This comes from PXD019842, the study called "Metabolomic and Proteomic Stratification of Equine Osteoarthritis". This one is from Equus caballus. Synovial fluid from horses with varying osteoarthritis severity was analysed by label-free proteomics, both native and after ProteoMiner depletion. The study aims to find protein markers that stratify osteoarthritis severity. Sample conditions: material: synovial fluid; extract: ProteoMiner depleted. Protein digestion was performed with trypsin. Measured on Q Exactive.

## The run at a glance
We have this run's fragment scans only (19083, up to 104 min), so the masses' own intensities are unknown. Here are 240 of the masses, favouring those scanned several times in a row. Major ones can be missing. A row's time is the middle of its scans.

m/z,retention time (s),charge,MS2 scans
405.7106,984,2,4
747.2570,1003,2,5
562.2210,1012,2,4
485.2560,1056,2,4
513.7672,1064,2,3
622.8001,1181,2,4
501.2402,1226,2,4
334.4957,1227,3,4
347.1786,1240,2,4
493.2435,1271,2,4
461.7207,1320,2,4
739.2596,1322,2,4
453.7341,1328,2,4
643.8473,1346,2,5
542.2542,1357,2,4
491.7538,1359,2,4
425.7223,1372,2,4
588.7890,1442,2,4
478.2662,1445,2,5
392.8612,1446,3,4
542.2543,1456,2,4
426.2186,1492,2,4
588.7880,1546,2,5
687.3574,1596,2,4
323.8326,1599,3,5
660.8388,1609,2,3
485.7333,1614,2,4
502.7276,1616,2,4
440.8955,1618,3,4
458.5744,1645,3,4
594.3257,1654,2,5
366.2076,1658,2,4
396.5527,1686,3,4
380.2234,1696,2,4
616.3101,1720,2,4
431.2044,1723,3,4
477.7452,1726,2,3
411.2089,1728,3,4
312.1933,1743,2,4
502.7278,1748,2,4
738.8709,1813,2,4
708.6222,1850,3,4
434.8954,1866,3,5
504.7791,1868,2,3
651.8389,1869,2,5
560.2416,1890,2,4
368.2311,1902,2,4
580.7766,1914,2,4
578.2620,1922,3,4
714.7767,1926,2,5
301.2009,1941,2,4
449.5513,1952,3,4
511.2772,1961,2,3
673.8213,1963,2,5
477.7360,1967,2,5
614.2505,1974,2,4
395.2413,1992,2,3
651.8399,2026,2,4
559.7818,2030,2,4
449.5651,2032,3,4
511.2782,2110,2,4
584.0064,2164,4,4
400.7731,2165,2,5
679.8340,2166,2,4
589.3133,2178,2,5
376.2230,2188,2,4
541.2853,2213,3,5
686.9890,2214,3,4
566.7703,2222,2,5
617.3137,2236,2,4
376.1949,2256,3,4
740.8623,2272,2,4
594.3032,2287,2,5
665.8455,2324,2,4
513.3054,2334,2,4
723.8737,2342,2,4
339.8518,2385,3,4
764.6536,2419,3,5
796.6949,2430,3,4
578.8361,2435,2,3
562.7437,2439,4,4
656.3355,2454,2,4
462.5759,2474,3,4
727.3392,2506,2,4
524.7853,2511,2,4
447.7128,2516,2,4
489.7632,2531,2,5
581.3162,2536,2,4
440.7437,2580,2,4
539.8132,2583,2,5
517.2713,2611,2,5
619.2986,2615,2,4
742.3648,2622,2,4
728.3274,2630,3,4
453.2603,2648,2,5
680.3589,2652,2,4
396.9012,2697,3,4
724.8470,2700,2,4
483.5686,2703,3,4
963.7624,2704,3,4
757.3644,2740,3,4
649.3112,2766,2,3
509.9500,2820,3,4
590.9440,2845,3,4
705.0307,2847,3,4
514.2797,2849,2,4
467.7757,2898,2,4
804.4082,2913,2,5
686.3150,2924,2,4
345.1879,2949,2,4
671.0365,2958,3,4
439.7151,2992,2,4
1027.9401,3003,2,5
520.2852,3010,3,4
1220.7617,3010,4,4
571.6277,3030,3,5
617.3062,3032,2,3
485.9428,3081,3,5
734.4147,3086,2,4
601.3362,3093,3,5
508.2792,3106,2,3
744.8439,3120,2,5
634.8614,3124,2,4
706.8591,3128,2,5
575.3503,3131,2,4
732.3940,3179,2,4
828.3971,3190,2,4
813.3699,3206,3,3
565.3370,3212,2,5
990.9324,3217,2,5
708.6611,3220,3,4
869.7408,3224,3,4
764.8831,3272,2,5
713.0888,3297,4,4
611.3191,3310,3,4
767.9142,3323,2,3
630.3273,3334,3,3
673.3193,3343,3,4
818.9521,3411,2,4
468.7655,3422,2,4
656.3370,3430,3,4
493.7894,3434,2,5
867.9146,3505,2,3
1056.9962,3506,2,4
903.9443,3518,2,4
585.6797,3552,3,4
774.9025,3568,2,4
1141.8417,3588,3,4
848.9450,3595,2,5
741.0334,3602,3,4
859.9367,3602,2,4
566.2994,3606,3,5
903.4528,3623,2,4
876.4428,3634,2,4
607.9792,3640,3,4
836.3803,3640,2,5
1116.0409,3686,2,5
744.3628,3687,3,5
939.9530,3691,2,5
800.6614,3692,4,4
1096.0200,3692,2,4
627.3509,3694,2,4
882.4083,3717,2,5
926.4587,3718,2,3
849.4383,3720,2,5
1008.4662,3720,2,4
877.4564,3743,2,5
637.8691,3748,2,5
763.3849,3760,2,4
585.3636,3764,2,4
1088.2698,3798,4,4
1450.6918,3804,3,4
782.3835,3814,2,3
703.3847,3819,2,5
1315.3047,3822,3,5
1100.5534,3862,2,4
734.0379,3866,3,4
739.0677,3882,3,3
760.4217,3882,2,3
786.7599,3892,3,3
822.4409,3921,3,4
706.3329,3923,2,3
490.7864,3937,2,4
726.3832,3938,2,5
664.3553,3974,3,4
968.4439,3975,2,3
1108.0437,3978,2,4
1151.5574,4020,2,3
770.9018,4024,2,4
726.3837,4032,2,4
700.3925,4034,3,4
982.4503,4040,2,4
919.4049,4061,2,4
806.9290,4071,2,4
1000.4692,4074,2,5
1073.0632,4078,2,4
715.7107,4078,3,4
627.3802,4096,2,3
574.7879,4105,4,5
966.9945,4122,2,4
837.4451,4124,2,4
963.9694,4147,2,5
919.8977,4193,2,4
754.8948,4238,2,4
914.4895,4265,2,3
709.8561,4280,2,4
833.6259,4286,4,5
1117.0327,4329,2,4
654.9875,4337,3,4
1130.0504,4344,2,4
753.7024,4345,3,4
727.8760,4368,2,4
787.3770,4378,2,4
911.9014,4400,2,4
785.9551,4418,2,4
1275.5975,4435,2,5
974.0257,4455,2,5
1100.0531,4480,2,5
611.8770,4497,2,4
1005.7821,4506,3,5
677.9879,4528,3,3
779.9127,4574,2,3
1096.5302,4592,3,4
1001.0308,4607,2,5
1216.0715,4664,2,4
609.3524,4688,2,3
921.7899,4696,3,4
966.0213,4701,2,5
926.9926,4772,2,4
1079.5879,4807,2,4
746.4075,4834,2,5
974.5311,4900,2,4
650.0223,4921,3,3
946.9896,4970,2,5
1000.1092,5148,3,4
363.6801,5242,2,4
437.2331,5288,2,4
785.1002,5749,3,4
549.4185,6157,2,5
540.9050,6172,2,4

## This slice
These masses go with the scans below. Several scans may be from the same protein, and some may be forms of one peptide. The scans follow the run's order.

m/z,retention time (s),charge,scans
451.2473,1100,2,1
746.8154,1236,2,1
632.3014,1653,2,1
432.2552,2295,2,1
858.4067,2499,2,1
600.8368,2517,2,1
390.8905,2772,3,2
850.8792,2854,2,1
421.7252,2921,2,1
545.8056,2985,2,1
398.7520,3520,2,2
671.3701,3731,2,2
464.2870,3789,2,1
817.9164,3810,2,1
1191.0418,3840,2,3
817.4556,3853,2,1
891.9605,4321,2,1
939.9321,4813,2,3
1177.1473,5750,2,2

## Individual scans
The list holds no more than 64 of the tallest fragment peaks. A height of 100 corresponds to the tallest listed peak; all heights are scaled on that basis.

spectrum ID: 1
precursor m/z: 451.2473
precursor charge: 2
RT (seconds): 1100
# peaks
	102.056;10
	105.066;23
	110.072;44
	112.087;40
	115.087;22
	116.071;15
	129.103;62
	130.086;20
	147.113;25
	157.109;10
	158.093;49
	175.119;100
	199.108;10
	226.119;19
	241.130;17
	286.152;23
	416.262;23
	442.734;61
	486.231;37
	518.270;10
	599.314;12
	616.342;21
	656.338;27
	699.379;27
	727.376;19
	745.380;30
Matched peaks:
175.119  y1
442.734  precursor-NH3++
158.093  y1-NH3
112.087  immonium R-NH3
486.231  b4
745.380  y6
699.379  a6
286.152  b2
416.262  y3
616.342  y5
727.376  b6
599.314  b5
102.056  immonium E
157.109  y1-H2O
Match: REEALQR [high]; alternatively EREAQLR [very low]
Another sequence also explains some of the peaks.
Protein: A-kinase anchoring protein 13 (AKAP13, A0A3Q2HKW2)

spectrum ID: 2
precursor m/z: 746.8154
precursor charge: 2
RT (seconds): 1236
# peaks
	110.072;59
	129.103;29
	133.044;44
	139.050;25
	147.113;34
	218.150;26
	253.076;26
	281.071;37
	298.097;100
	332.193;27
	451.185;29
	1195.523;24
Matched peaks:
298.097  b2
110.072  immonium H
133.044  a1
147.113  y1
129.103  y1-H2O
332.193  y3
218.150  y2
1195.523  y11
Match: C(+57.02)HSEDSTAC(+57.02)LNAK [high]
Protein: Vitamin D-binding protein (GC, F6T0P6)

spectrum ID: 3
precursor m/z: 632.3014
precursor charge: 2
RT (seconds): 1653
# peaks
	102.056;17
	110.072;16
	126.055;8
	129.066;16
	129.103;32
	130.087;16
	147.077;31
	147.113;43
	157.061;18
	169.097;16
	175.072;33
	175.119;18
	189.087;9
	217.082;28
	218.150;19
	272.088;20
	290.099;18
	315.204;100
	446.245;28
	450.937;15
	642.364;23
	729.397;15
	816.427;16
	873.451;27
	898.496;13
Matched peaks:
315.204  y3
147.113  y1
175.072  b2
129.103  y1-H2O
147.077  a2
217.082  internal DT
446.245  y4
873.451  y9
642.364  y6
272.088  b3-H2O
218.150  y2
290.099  b3
157.061  b2-H2O
169.097  internal PA
816.427  y8
130.087  y1-NH3
729.397  y7
189.087  internal DT-CO
Match: SSDTGSSPVMPAK [very high]
Protein: Amyloid beta A4 precursor protein-binding family B member 1-interacting protein (APBB1IP, F6WE40)

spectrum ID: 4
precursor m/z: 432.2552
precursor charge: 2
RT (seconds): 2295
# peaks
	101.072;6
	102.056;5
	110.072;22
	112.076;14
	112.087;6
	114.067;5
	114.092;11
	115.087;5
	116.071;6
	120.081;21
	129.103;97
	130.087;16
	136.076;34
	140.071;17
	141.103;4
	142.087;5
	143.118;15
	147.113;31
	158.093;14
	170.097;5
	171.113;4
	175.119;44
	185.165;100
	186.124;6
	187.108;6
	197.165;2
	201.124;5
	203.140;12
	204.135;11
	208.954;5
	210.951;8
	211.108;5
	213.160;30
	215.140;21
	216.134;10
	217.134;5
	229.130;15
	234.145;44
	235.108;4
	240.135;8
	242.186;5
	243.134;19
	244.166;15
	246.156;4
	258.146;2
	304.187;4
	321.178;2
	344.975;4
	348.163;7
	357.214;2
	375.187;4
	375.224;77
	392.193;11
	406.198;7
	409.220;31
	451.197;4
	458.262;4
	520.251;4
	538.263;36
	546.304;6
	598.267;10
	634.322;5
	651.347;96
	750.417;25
Matched peaks:
185.165  a2
651.347  y5
175.119  y1
538.263  y4
136.076  immonium Y
409.220  y3
213.160  b2
750.417  y6
215.140  internal IE-CO
243.134  internal IE
229.130  y2-NH3
158.093  y1-NH3
392.193  y3-NH3
406.198  internal IEY
112.087  immonium R-NH3
102.056  immonium E
634.322  y5-NH3
246.156  y2
520.251  y4-H2O
235.108  internal YA
Match: IVIEYAR [very high]
Protein: Beta-hexosaminidase (HEXB, F6VE62)

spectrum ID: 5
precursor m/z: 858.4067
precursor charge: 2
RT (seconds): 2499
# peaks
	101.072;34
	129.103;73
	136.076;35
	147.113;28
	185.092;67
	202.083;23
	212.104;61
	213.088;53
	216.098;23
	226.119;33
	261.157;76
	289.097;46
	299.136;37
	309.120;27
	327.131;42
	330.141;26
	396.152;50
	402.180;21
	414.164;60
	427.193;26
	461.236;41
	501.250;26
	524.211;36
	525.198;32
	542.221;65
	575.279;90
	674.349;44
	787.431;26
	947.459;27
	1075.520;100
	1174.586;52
Matched peaks:
1075.520  y10
575.279  y5
261.157  y2
129.103  y1-H2O
185.092  a2
542.221  b5
212.104  internal PN
414.164  b4
213.088  b2
1174.586  y11
396.152  b4-H2O
289.097  internal GAC(+57.02)
674.349  y6
327.131  b3
461.236  y4
299.136  a3
524.211  b5-H2O
101.072  immonium Q
525.198  b5-NH3
147.113  y1
947.459  y8
309.120  b3-H2O
427.193  internal PNSQ
787.431  y7
330.141  internal NSQ
216.098  internal SQ
202.083  internal NS
402.180  internal GAC(+57.02)I
Match: DPNSQVGAC(+57.02)IVNAENK [very high]
Protein: Deoxycytidylate deaminase (DCTD, A0A9L0R4B8)

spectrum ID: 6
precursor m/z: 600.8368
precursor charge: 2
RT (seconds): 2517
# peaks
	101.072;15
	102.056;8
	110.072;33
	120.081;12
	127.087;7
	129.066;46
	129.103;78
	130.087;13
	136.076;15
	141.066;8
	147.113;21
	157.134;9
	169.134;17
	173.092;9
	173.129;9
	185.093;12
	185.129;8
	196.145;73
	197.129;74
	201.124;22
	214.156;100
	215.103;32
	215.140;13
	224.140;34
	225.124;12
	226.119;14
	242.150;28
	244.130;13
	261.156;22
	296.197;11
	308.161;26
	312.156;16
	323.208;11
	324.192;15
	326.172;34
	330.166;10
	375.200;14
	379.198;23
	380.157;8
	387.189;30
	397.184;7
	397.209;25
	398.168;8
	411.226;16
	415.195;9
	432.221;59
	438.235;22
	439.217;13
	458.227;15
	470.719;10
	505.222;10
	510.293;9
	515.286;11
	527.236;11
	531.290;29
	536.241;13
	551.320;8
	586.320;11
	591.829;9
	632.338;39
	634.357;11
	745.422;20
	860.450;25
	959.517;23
Matched peaks:
214.156  a2
129.103  y1-H2O
197.129  internal LT-H2O
432.221  y4
632.338  y6
224.140  b2-H2O
215.103  internal VD
531.290  y5
242.150  b2
308.161  y6-NH3++
860.450  y8
959.517  y9
261.156  y2
438.235  b4-H2O
201.124  internal TV
147.113  y1
745.422  y7
312.156  internal DLT-H2O
101.072  a1
324.192  b3-NH3
375.200  y3
244.130  y2-NH3
130.087  y1-NH3
439.217  b4-NH3
215.140  internal LT
225.124  b2-NH3
323.208  b3-H2O
330.166  internal DLT
415.195  y4-NH3
173.129  internal TV-CO
591.829  precursor-H2O++
551.320  b5-H2O
Match: QIVDLTVGNNK [very high]
Protein: Keratin, type I cytoskeletal 9 (KRT9, P35527, Homo sapiens) (or a close relative), a common contaminant

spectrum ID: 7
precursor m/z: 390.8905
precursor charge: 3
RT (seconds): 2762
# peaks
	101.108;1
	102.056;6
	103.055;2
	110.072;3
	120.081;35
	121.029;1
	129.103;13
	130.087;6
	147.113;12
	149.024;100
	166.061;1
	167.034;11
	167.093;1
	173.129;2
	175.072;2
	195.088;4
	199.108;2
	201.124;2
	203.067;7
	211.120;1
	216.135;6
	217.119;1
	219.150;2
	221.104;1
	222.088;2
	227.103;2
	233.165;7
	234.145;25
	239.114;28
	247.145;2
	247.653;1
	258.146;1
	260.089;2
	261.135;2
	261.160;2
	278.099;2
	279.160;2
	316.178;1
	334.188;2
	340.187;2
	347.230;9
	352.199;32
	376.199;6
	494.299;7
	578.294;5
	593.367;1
Matched peaks:
120.081  immonium F
352.199  b3
239.114  b2
234.145  y2
129.103  y1-H2O
147.113  y1
347.230  y3
494.299  y4
233.165  internal FL-CO
130.087  y1-NH3
216.135  y2-H2O
102.056  immonium E
578.294  b5
110.072  immonium H
261.160  internal FL
219.150  internal VF-CO
173.129  internal LS-CO
227.103  internal PE
247.145  internal VF
334.188  b3-H2O
201.124  internal LS
199.108  internal PE-CO
340.187  internal IPE
221.104  b2-H2O
211.120  a2
593.367  y5
101.108  immonium K
247.653  y4++
217.119  y2-NH3
Match: THIPEVFLSK [very high]
Protein: Vitamin D-binding protein (GC, F6T0P6)

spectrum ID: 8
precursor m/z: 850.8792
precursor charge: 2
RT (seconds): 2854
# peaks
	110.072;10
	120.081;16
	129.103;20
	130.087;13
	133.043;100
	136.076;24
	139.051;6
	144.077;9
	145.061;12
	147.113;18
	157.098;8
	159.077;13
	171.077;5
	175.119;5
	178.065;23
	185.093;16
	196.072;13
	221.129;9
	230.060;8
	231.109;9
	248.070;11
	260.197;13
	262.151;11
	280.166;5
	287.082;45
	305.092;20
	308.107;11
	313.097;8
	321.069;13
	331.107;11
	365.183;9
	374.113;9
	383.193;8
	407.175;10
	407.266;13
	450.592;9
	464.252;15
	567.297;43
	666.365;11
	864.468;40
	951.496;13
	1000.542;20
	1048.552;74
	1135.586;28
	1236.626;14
Matched peaks:
133.043  immonium C(cam)
1048.552  y9
287.082  b3-H2O
567.297  y4
864.468  y7
1135.586  y10
129.103  y1-H2O
305.092  b3
147.113  y1
120.081  immonium F
185.093  internal SP
1236.626  y11
951.496  y8
130.087  y1-NH3
260.197  y2
321.069  internal C(+57.02)C(+57.02)
407.266  y3
145.061  b2
308.107  internal C(+57.02)F
248.070  internal SC(+57.02)
666.365  y5
407.175  internal VC(+57.02)F
383.193  internal PSPT
157.098  internal SP-CO
230.060  internal SC(+57.02)-H2O
Match: GSC(+57.02)C(+57.02)TSPSPTVC(+57.02)FLK [very high]
Protein: Vitamin D-binding protein (GC, F6T0P6)

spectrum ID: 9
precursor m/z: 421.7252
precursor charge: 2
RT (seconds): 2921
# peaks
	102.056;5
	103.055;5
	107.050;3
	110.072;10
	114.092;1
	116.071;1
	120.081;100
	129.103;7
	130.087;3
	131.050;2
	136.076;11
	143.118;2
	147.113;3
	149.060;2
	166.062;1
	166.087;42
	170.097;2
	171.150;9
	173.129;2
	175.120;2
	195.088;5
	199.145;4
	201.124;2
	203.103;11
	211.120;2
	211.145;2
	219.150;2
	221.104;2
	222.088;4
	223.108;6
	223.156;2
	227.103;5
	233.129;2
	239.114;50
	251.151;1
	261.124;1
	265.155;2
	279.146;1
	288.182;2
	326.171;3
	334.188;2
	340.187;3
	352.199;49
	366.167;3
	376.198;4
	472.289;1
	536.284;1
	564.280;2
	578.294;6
Relative to scan 7, the neutral mass is about 328.21 Da lighter. Recurring here: scan 7's b2, b3 and b5. Moved by the same mass: that scan's y4 to 166.087 (y1 here), y5 to 265.155 (y2 here).
Matched peaks:
120.081  immonium F
239.114  b2
352.199  b3
166.087  y1
110.072  immonium H
578.294  b5
227.103  internal PE
102.056  immonium E
340.187  internal IPE
326.171  internal PEV
334.188  b3-H2O
223.156  internal HI-CO
265.155  y2
211.120  a2
211.145  internal IP
221.104  b2-H2O
251.151  internal HI
Match: THIPEVF [high]
Protein: Vitamin D-binding protein (GC, F6T0P6)

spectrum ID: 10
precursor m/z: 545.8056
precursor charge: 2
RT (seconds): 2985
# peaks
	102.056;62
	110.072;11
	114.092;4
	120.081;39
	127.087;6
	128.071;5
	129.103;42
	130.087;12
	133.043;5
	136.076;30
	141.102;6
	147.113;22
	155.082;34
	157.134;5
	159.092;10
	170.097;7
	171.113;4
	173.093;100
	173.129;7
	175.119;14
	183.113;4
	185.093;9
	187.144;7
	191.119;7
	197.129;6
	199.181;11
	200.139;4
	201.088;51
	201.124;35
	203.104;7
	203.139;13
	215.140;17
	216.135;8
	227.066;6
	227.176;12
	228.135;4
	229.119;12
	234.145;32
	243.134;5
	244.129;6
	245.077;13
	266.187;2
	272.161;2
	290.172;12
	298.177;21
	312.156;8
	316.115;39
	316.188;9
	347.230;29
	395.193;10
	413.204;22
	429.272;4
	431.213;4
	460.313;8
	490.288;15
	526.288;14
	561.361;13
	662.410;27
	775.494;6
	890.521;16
Matched peaks:
173.093  a2
102.056  immonium E
201.088  b2
129.103  y1-H2O
316.115  b3
234.145  y2
347.230  y3
662.410  y6
147.113  y1
298.177  internal ITT-H2O
890.521  y8
561.361  y5
130.087  y1-NH3
316.188  internal ITT
216.135  y2-H2O
460.313  y4
775.494  y7
431.213  internal DITT
429.272  internal ITTI
Match: AEDITTILSK [very high]
Protein: Vitamin D-binding protein (GC, F6T0P6)

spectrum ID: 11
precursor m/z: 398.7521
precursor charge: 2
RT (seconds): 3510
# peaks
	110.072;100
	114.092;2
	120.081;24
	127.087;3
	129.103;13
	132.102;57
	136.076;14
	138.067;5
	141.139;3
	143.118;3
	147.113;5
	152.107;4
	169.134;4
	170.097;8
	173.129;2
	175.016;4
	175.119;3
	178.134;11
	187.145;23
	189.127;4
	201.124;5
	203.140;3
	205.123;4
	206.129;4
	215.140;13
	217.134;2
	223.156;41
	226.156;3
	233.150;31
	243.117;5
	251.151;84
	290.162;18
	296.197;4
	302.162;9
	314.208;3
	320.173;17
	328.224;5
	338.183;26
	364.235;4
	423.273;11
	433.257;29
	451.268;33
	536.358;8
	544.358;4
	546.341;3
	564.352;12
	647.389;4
Matched peaks:
110.072  immonium H
251.151  b2
132.102  y1
223.156  a2
451.268  b4
233.150  y2
433.257  b4-H2O
338.183  b3
320.173  b3-H2O
215.140  y2-H2O
564.352  b5
423.273  a4
536.358  a5
201.124  internal LS
328.224  y3-H2O
296.197  internal LSL-H2O
647.389  b6-H2O
314.208  internal LSL
173.129  internal LS-CO
217.134  b4-H2O++
114.092  y1-H2O
Match: HLSLLTI [very high]
Protein: Vitamin D-binding protein (GC, F6T0P6)

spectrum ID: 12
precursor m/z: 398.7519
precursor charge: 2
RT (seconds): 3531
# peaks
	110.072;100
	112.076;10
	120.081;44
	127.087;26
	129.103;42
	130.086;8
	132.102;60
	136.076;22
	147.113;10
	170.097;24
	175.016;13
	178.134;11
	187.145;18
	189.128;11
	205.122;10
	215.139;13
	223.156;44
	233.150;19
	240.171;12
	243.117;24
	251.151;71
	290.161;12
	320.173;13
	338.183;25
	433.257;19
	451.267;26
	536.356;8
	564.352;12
The same precursor as scan 11 and at about the same time. The peaks in common include scan 11's b2, b3, b4, b5, y1 and y2.
Matched peaks:
110.072  immonium H
251.151  b2
132.102  y1
223.156  a2
451.267  b4
338.183  b3
233.150  y2
433.257  b4-H2O
215.139  y2-H2O
320.173  b3-H2O
564.352  b5
536.356  a5
Match: HLSLLTI [very high]
Protein: Vitamin D-binding protein (GC, F6T0P6)

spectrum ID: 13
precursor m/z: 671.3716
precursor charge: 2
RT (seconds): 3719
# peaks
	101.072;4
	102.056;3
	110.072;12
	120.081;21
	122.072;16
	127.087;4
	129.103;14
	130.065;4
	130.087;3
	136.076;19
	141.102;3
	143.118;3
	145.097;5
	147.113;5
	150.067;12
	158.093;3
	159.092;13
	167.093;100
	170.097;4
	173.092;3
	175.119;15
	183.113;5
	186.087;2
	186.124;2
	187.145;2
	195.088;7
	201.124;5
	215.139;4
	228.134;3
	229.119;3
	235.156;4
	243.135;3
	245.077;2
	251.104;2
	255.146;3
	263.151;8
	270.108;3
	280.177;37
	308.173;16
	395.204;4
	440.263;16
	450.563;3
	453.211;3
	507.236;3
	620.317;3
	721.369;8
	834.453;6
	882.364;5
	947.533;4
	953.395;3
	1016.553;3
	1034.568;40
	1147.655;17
Matched peaks:
167.093  a1
1034.568  y9
280.177  a2
1147.655  y10
308.173  b2
175.119  y1
110.072  immonium H
721.369  y6
834.453  y7
201.124  internal LS
183.113  internal LS-H2O
395.204  b3
947.533  y8
215.139  internal LT
158.093  y1-NH3
1016.553  y9-H2O
507.236  y4
620.317  y5
187.145  internal LT-CO
Match: H(+57.02)LSLLTIMSNR [low]; alternatively (+57.02)-HLSLLTIMSNR [very low]
Positional isomers that this scan does not fully resolve.
Protein: Vitamin D-binding protein (GC, F6T0P6)

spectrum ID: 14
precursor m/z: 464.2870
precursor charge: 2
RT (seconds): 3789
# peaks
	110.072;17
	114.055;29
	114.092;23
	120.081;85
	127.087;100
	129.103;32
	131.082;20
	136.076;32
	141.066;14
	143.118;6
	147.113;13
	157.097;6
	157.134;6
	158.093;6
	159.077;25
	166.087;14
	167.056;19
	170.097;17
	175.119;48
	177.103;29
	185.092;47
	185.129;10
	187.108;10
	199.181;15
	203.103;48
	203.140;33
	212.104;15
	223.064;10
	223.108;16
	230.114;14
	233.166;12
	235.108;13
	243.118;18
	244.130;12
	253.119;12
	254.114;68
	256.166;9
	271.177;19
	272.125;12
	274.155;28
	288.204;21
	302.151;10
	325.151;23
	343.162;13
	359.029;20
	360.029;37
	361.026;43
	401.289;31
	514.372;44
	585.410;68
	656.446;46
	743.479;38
Matched peaks:
254.114  b3-H2O
585.410  y5
175.119  y1
185.092  b2
656.446  y6
514.372  y4
743.479  y7
401.289  y3
114.055  b1
325.151  b4-H2O
288.204  y2
271.177  y2-NH3
212.104  internal ASA-H2O
230.114  internal ASA
343.162  b4
244.130  a3
272.125  b3
256.166  internal AAL
157.097  a2
158.093  y1-NH3
Match: (+42.01)-AASAALLLR [low]; alternatively (+42.01)-AASAALILR [low]
Leucine and isoleucine cannot be told apart here.
Protein: Mitochondrial import inner membrane translocase subunit TIM50 (TIMM50, A0A9L0SUN6)

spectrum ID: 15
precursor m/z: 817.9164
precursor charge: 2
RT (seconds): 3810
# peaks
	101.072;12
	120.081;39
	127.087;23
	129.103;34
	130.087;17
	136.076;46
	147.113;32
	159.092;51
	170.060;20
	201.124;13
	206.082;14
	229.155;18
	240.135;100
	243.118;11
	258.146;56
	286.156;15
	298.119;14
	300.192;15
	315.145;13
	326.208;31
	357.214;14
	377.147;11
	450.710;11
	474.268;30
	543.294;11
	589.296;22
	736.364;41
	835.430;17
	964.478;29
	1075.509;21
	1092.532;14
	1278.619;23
Matched peaks:
240.135  b3-H2O
258.146  b3
159.092  immonium W
736.364  y6
120.081  immonium F
129.103  y1-H2O
147.113  y1
474.268  y4
964.478  y8
1278.619  y10
589.296  y5
1075.509  y9-NH3
229.155  y2-NH3
835.430  y7
130.087  y1-NH3
300.192  internal SIV
286.156  internal VW
357.214  b4
1092.532  y9
201.124  internal SI
315.145  internal WQ
101.072  immonium Q
543.294  b5
377.147  internal FDN
Match: GSIVWQEVFDNNVK [very high]
Protein: Beta-hexosaminidase (HEXB, F6VE62)

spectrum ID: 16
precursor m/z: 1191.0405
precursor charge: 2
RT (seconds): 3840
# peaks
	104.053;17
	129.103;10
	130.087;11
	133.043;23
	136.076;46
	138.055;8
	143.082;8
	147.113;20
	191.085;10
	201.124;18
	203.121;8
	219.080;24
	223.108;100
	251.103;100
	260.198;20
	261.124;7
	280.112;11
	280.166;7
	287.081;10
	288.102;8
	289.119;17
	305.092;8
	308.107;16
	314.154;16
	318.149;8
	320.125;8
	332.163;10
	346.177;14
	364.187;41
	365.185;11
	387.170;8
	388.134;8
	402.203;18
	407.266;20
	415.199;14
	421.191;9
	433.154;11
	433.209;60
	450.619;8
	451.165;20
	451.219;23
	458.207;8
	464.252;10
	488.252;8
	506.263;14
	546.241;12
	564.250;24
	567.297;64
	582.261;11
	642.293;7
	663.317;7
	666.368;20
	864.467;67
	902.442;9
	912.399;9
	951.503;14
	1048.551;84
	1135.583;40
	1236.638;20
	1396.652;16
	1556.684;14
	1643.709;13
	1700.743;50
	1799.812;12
Compared with scan 8, the neutral mass is about 680.32 Da heavier. Shared peaks include scan 8's y3, y4, y5, y7, y8, y9, y10 and y11.
Matched peaks:
223.108  a2
251.103  b2
1048.551  y9
864.467  y7
567.297  y4
433.209  b4-H2O
1700.743  y15
136.076  immonium Y
364.187  b3
1135.583  y10
219.080  internal SM
564.250  b5-H2O
451.219  b4
133.043  immonium C(cam)
666.368  y5
147.113  y1
1236.638  y11
260.198  y2
407.266  y3
201.124  internal LS
104.053  immonium M
1396.652  y12
314.154  internal LSM-H2O
308.107  internal C(+57.02)F
1556.684  y13
346.177  b3-H2O
951.503  y8
1799.812  y16
130.087  y1-NH3
280.112  internal C(+57.02)F-CO
582.261  b5
129.103  y1-H2O
191.085  internal SM-CO
332.163  internal LSM
287.081  internal GSC(+57.02)-H2O
421.191  internal C(+57.02)FL
458.207  internal PTVC(+57.02)
318.149  internal SMV
305.092  internal GSC(+57.02)
642.293  internal PSPTVC(+57.02)
663.317  b6-H2O
Match: SYLSMVGSC(+57.02)C(+57.02)TSPSPTVC(+57.02)FLK [very high]
Protein: Vitamin D-binding protein (GC, F6T0P6)

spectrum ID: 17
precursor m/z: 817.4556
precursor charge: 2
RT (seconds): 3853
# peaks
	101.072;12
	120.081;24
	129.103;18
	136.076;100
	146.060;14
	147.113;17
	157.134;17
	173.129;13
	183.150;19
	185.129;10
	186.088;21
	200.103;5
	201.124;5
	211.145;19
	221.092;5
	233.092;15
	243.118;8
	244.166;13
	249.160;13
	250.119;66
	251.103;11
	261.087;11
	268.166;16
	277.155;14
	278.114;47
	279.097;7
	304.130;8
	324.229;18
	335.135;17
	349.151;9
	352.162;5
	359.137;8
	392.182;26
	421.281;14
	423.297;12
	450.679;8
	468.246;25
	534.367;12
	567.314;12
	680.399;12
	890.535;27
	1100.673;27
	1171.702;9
Matched peaks:
136.076  immonium Y
250.119  a2
278.114  b2
890.535  y8
1100.673  y10
468.246  y4
186.088  internal GQ
211.145  internal PL
183.150  internal PL-CO
129.103  y1-H2O
324.229  internal LPL
335.135  b3
147.113  y1
421.281  internal PLPL
534.367  internal PLPLL
101.072  immonium Q
680.399  y6
567.314  y5
423.297  internal PLLV
261.087  b2-NH3
349.151  internal YGQ
1171.702  y11
200.103  internal QA
221.092  internal YG
Match: NYGQAPLPLLVGYTK [very high]
Protein: Vitamin D-binding protein (GC, F6T0P6)

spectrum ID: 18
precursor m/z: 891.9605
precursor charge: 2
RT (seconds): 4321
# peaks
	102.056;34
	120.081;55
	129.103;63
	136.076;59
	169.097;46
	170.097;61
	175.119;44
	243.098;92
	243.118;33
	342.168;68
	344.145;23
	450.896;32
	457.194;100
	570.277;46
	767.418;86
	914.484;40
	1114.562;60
Matched peaks:
457.194  b4
243.098  b2
767.418  y8
342.168  b3
1114.562  y11
120.081  immonium F
570.277  b5
169.097  internal PA
175.119  y1
914.484  y9
102.056  immonium E
344.145  internal EVD
Match: (+42.01)-AEVDLVAEFPQPAGAAR [very high]
Protein: Phosphopantothenoylcysteine synthetase (PPCS, F6PHL5)

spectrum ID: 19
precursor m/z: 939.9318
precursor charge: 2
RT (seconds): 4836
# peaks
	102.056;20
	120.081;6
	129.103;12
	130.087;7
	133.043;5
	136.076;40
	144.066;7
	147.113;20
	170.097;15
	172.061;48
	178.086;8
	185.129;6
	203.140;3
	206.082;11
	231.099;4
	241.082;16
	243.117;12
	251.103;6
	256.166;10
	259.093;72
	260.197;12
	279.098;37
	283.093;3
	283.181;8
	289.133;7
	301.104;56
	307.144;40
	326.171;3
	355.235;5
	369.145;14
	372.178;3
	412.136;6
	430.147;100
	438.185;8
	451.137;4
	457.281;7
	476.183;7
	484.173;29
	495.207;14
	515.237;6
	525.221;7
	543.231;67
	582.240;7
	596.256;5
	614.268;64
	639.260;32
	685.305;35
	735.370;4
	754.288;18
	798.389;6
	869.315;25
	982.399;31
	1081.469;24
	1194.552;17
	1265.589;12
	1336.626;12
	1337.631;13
Matched peaks: nothing assigned
Match: no confident match

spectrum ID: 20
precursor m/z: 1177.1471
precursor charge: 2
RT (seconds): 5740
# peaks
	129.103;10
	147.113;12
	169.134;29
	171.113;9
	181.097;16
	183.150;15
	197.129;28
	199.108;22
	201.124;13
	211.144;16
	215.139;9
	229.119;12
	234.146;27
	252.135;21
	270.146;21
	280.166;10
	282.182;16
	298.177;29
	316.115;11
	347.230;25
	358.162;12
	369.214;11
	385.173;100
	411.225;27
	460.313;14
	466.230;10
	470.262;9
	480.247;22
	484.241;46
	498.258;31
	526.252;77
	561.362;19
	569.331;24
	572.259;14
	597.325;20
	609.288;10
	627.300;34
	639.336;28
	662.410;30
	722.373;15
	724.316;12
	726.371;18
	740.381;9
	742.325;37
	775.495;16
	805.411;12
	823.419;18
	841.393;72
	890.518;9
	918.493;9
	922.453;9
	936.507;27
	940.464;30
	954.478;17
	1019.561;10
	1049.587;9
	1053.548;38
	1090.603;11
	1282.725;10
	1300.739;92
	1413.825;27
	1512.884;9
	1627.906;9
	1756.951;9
Against scan 10, this peptide measures about 1262.68 Da heavier. Recurring here: that scan's y1, y2, y3, y4, y5, y6, y7 and y8.
Matched peaks:
385.173  internal PTAD
1300.739  y12
526.252  internal PLAED
841.393  b8
484.241  b5
1053.548  b10
627.300  internal PTADLE
498.258  internal PTADL
662.410  y6
940.464  b9
169.134  a2
298.177  b3
639.336  internal PLAEDI
197.129  b2
234.146  y2
1413.825  y13
411.225  internal PLAE
347.230  y3
569.331  a6
199.108  internal PT
252.135  internal PTA-H2O
270.146  internal PTA
597.325  b6
561.362  y5
726.371  b7
282.182  internal PLA
211.144  internal LP
775.495  y7
181.097  internal PT-H2O
183.150  internal LP-CO
460.313  y4
201.124  internal LS
229.119  internal DL
147.113  y1
358.162  internal DLE
369.214  b4
316.115  internal AED
1090.603  y10
280.166  b3-H2O
466.230  b5-H2O
1282.725  y12-H2O
129.103  y1-H2O
1019.561  y9
1512.884  y14
890.518  y8
922.453  b9-H2O
171.113  internal PT-CO
1756.951  y16
1627.906  y15
215.139  internal IT
Match: VPTADLEDVLPLAEDITTILSK [very high]
Protein: Vitamin D-binding protein (GC, F6T0P6)

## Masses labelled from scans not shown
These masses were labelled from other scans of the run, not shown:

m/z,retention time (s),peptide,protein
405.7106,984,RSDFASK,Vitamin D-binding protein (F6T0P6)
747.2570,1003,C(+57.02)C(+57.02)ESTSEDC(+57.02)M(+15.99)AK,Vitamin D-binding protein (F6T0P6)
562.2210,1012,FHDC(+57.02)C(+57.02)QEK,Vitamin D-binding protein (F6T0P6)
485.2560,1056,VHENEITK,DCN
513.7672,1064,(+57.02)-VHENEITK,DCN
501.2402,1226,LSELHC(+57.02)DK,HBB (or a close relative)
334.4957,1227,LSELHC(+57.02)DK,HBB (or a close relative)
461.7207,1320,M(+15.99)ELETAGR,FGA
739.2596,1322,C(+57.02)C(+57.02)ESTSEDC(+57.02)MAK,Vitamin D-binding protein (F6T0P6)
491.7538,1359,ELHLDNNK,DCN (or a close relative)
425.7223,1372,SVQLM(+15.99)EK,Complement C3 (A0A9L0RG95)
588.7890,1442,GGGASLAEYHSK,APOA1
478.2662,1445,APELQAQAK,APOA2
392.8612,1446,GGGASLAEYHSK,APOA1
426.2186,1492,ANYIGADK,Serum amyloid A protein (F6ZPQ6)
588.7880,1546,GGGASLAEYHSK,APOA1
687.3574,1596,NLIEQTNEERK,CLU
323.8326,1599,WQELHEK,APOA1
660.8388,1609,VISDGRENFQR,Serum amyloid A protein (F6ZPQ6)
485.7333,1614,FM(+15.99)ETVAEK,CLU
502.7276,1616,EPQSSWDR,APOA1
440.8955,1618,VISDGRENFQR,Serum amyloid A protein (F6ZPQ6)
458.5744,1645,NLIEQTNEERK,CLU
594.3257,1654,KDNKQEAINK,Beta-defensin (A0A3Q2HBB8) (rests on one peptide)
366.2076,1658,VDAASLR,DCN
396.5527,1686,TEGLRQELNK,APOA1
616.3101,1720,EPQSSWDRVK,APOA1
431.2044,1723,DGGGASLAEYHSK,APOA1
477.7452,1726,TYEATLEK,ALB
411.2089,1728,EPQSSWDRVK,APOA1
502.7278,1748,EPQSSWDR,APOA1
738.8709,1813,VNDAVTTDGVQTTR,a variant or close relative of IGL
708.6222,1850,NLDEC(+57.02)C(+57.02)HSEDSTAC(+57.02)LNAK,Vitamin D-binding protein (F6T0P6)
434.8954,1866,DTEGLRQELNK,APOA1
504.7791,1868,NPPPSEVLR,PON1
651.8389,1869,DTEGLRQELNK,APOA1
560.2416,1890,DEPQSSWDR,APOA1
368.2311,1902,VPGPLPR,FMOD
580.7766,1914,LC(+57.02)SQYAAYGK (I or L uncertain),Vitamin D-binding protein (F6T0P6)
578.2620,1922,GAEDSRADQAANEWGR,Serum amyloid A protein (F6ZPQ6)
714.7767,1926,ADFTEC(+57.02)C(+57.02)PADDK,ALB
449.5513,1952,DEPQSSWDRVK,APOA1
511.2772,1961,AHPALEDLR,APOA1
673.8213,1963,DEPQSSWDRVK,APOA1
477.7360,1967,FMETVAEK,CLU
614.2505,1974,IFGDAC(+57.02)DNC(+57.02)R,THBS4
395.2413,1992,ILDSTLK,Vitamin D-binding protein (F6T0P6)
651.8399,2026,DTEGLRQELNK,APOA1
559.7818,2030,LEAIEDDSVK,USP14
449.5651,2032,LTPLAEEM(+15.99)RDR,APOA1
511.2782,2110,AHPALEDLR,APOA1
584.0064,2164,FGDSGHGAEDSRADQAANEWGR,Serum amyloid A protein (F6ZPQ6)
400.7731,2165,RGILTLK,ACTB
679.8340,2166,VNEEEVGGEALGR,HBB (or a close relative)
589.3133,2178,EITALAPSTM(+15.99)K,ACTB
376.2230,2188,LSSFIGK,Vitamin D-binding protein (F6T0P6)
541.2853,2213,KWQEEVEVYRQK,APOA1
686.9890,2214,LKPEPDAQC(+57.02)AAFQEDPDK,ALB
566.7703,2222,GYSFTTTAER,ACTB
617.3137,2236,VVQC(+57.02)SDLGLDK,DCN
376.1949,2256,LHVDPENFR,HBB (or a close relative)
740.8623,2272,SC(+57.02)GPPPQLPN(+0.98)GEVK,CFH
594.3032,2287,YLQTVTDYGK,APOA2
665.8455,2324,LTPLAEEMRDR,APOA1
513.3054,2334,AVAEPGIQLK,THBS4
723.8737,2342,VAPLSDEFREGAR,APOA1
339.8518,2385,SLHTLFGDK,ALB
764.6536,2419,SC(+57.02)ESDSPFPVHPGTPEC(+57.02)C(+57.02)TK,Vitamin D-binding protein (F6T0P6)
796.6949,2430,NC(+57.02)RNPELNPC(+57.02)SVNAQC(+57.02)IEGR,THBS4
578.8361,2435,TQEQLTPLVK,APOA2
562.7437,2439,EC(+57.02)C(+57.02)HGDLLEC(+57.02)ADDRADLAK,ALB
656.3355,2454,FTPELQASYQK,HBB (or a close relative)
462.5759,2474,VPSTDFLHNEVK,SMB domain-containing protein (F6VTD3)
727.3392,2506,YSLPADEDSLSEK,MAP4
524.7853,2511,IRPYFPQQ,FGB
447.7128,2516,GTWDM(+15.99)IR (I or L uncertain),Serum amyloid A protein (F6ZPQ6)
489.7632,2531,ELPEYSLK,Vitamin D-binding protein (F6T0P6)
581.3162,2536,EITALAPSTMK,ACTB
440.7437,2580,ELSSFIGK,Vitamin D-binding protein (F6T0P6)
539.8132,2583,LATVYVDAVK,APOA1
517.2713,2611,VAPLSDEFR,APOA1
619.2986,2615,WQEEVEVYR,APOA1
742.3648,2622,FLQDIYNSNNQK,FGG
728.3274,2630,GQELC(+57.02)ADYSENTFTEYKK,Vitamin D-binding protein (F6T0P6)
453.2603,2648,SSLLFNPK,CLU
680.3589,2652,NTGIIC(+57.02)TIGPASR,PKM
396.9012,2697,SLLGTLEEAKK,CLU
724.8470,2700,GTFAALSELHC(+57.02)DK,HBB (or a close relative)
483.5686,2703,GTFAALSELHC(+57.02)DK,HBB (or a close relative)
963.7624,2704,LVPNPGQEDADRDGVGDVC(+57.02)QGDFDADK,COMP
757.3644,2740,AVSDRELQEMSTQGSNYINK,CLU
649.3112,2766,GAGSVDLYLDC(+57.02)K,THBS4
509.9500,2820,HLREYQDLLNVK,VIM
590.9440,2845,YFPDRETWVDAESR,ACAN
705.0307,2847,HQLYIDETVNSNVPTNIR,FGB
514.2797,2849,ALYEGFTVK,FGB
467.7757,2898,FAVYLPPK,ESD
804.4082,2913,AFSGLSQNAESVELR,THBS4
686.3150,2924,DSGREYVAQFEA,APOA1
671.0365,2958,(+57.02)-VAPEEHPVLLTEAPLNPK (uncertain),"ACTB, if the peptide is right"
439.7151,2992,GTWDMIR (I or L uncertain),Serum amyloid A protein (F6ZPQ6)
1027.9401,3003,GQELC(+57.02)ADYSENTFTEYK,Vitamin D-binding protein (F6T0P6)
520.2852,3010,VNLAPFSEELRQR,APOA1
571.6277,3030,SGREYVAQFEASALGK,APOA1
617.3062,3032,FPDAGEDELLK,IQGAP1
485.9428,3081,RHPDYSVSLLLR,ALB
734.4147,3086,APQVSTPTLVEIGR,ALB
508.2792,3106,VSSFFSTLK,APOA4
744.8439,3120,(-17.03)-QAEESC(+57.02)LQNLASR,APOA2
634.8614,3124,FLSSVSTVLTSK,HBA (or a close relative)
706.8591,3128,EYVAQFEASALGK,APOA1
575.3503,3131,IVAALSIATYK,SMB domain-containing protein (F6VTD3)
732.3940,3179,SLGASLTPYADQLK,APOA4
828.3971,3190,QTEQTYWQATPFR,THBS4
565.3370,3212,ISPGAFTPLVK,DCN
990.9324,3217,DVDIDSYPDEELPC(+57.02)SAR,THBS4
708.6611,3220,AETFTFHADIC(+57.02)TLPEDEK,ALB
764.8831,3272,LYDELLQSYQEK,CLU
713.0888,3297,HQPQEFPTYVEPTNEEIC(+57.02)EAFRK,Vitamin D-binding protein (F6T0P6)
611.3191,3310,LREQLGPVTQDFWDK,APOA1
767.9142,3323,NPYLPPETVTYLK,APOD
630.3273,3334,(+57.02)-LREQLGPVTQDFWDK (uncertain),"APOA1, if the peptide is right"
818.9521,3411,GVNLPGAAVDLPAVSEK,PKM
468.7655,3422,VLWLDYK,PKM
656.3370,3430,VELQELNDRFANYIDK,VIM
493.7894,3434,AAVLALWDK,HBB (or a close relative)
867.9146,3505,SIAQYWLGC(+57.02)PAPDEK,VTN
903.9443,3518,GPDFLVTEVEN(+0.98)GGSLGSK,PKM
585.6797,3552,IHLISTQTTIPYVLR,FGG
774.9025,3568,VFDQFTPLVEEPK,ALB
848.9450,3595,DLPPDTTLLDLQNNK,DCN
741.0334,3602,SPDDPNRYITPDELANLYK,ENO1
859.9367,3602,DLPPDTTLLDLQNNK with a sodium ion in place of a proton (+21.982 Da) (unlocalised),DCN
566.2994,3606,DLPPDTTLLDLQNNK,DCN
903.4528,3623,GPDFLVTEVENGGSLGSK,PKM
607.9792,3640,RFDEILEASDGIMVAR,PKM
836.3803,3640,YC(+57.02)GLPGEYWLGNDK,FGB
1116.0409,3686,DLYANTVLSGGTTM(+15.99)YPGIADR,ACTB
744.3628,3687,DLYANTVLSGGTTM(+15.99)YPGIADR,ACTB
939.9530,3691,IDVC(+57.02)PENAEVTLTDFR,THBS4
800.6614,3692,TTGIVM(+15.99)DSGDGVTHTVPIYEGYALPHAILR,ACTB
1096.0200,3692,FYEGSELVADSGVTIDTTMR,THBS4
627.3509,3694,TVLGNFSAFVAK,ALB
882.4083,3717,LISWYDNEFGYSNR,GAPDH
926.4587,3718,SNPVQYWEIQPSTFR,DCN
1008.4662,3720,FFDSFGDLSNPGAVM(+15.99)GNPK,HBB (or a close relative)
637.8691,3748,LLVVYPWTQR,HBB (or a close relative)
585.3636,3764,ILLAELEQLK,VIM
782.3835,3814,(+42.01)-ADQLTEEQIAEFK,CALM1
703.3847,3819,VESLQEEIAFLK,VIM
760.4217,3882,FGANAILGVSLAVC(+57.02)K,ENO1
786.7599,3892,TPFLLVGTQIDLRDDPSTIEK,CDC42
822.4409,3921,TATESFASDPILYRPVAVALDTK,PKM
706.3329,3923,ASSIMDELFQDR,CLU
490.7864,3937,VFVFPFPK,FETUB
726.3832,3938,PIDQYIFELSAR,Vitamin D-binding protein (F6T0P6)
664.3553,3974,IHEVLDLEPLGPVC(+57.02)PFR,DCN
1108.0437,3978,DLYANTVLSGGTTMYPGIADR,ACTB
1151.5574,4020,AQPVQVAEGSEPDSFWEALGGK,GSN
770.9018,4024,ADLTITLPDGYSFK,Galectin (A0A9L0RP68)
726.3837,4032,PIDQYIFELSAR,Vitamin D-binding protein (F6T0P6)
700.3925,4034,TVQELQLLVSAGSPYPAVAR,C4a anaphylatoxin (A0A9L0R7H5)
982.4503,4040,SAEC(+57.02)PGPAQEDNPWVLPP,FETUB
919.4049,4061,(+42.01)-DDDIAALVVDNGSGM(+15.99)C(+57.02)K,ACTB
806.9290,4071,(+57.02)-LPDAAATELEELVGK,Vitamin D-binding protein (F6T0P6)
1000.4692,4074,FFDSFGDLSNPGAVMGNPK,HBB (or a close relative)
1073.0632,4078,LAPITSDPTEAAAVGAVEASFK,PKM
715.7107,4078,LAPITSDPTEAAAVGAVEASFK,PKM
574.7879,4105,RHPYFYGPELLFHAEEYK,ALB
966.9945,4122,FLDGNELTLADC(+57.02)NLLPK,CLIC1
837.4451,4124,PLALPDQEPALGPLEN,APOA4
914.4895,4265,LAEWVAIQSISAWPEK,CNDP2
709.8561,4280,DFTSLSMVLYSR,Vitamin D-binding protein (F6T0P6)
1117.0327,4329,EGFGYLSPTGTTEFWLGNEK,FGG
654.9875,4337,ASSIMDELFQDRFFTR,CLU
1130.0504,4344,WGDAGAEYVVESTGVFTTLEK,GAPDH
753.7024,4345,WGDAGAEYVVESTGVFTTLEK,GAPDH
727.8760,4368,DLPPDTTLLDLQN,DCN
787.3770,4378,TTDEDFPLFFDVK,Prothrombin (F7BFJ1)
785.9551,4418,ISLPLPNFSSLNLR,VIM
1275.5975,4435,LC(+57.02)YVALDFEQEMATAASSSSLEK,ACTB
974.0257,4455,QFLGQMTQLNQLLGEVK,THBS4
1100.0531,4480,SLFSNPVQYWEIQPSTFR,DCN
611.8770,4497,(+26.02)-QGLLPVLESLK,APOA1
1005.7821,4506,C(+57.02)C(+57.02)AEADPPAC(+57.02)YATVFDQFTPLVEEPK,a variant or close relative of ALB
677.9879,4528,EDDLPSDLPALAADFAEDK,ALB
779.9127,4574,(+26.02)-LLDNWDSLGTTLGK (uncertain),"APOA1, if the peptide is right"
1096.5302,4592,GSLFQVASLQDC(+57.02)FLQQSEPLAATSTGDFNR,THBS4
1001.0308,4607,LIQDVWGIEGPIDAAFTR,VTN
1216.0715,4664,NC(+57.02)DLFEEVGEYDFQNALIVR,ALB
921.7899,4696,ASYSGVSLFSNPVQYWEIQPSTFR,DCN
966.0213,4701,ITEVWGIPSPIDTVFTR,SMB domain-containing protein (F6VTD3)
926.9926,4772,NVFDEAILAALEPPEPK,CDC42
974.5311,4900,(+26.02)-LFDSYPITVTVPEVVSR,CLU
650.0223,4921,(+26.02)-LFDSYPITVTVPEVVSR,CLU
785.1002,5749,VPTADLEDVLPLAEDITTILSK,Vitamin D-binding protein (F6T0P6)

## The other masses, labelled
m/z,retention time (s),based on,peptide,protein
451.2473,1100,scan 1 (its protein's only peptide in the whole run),REEALQR,AKAP13 (rests on one peptide)
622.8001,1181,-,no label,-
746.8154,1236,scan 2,C(+57.02)HSEDSTAC(+57.02)LNAK,Vitamin D-binding protein (F6T0P6)
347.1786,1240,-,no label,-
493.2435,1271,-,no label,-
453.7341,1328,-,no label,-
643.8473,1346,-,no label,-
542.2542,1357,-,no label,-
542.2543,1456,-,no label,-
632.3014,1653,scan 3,SSDTGSSPVMPAK,APBB1IP
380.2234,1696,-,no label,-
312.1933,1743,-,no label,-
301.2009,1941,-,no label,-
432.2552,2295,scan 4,IVIEYAR,HEXB
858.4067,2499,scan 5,DPNSQVGAC(+57.02)IVNAENK,DCTD
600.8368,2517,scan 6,QIVDLTVGNNK,"KRT9 of Homo sapiens (or a close relative), a contaminant"
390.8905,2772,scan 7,THIPEVFLSK,Vitamin D-binding protein (F6T0P6)
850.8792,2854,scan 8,GSC(+57.02)C(+57.02)TSPSPTVC(+57.02)FLK,Vitamin D-binding protein (F6T0P6)
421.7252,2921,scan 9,THIPEVF,Vitamin D-binding protein (F6T0P6)
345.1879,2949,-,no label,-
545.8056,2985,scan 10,AEDITTILSK,Vitamin D-binding protein (F6T0P6)
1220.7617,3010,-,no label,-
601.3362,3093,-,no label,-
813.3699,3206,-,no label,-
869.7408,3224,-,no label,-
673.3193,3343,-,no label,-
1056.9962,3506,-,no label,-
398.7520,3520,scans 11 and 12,HLSLLTI,Vitamin D-binding protein (F6T0P6)
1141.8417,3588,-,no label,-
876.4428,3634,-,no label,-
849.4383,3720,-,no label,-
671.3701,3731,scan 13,H(+57.02)LSLLTIMSNR (site uncertain),Vitamin D-binding protein (F6T0P6)
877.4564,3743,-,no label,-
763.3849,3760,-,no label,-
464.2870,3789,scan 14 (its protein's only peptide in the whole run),(+42.01)-AASAALLLR (I or L uncertain),TIMM50 (rests on one peptide)
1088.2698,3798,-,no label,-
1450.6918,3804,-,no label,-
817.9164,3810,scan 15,GSIVWQEVFDNNVK,HEXB
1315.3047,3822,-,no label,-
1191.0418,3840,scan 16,SYLSMVGSC(+57.02)C(+57.02)TSPSPTVC(+57.02)FLK,Vitamin D-binding protein (F6T0P6)
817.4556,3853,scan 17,NYGQAPLPLLVGYTK,Vitamin D-binding protein (F6T0P6)
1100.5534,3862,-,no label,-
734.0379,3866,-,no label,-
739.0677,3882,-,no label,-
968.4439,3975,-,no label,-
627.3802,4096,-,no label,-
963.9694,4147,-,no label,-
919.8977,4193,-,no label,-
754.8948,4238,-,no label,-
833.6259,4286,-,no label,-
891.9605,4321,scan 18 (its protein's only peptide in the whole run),(+42.01)-AEVDLVAEFPQPAGAAR,PPCS (rests on one peptide)
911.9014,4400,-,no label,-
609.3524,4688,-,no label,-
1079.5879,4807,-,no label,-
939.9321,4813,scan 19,no label,-
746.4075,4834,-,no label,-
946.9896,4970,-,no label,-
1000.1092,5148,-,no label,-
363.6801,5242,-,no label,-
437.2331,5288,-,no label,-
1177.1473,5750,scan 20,VPTADLEDVLPLAEDITTILSK,Vitamin D-binding protein (F6T0P6)
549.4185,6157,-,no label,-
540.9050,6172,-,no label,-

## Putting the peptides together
- Scans 2, 7, 8, 9, 10, 11, 12, 13, 16, 17 and 20: 10 peptides of Vitamin D-binding protein (GC, F6T0P6). These scans cover residues 180-215, 222-232, 257-278, 368-377 and 390-402 of its 488 residues.
- Scans 4 and 15: 2 peptides of Beta-hexosaminidase (HEXB, F6VE62). These scans cover residues 254-260 and 382-395 of its 538 residues.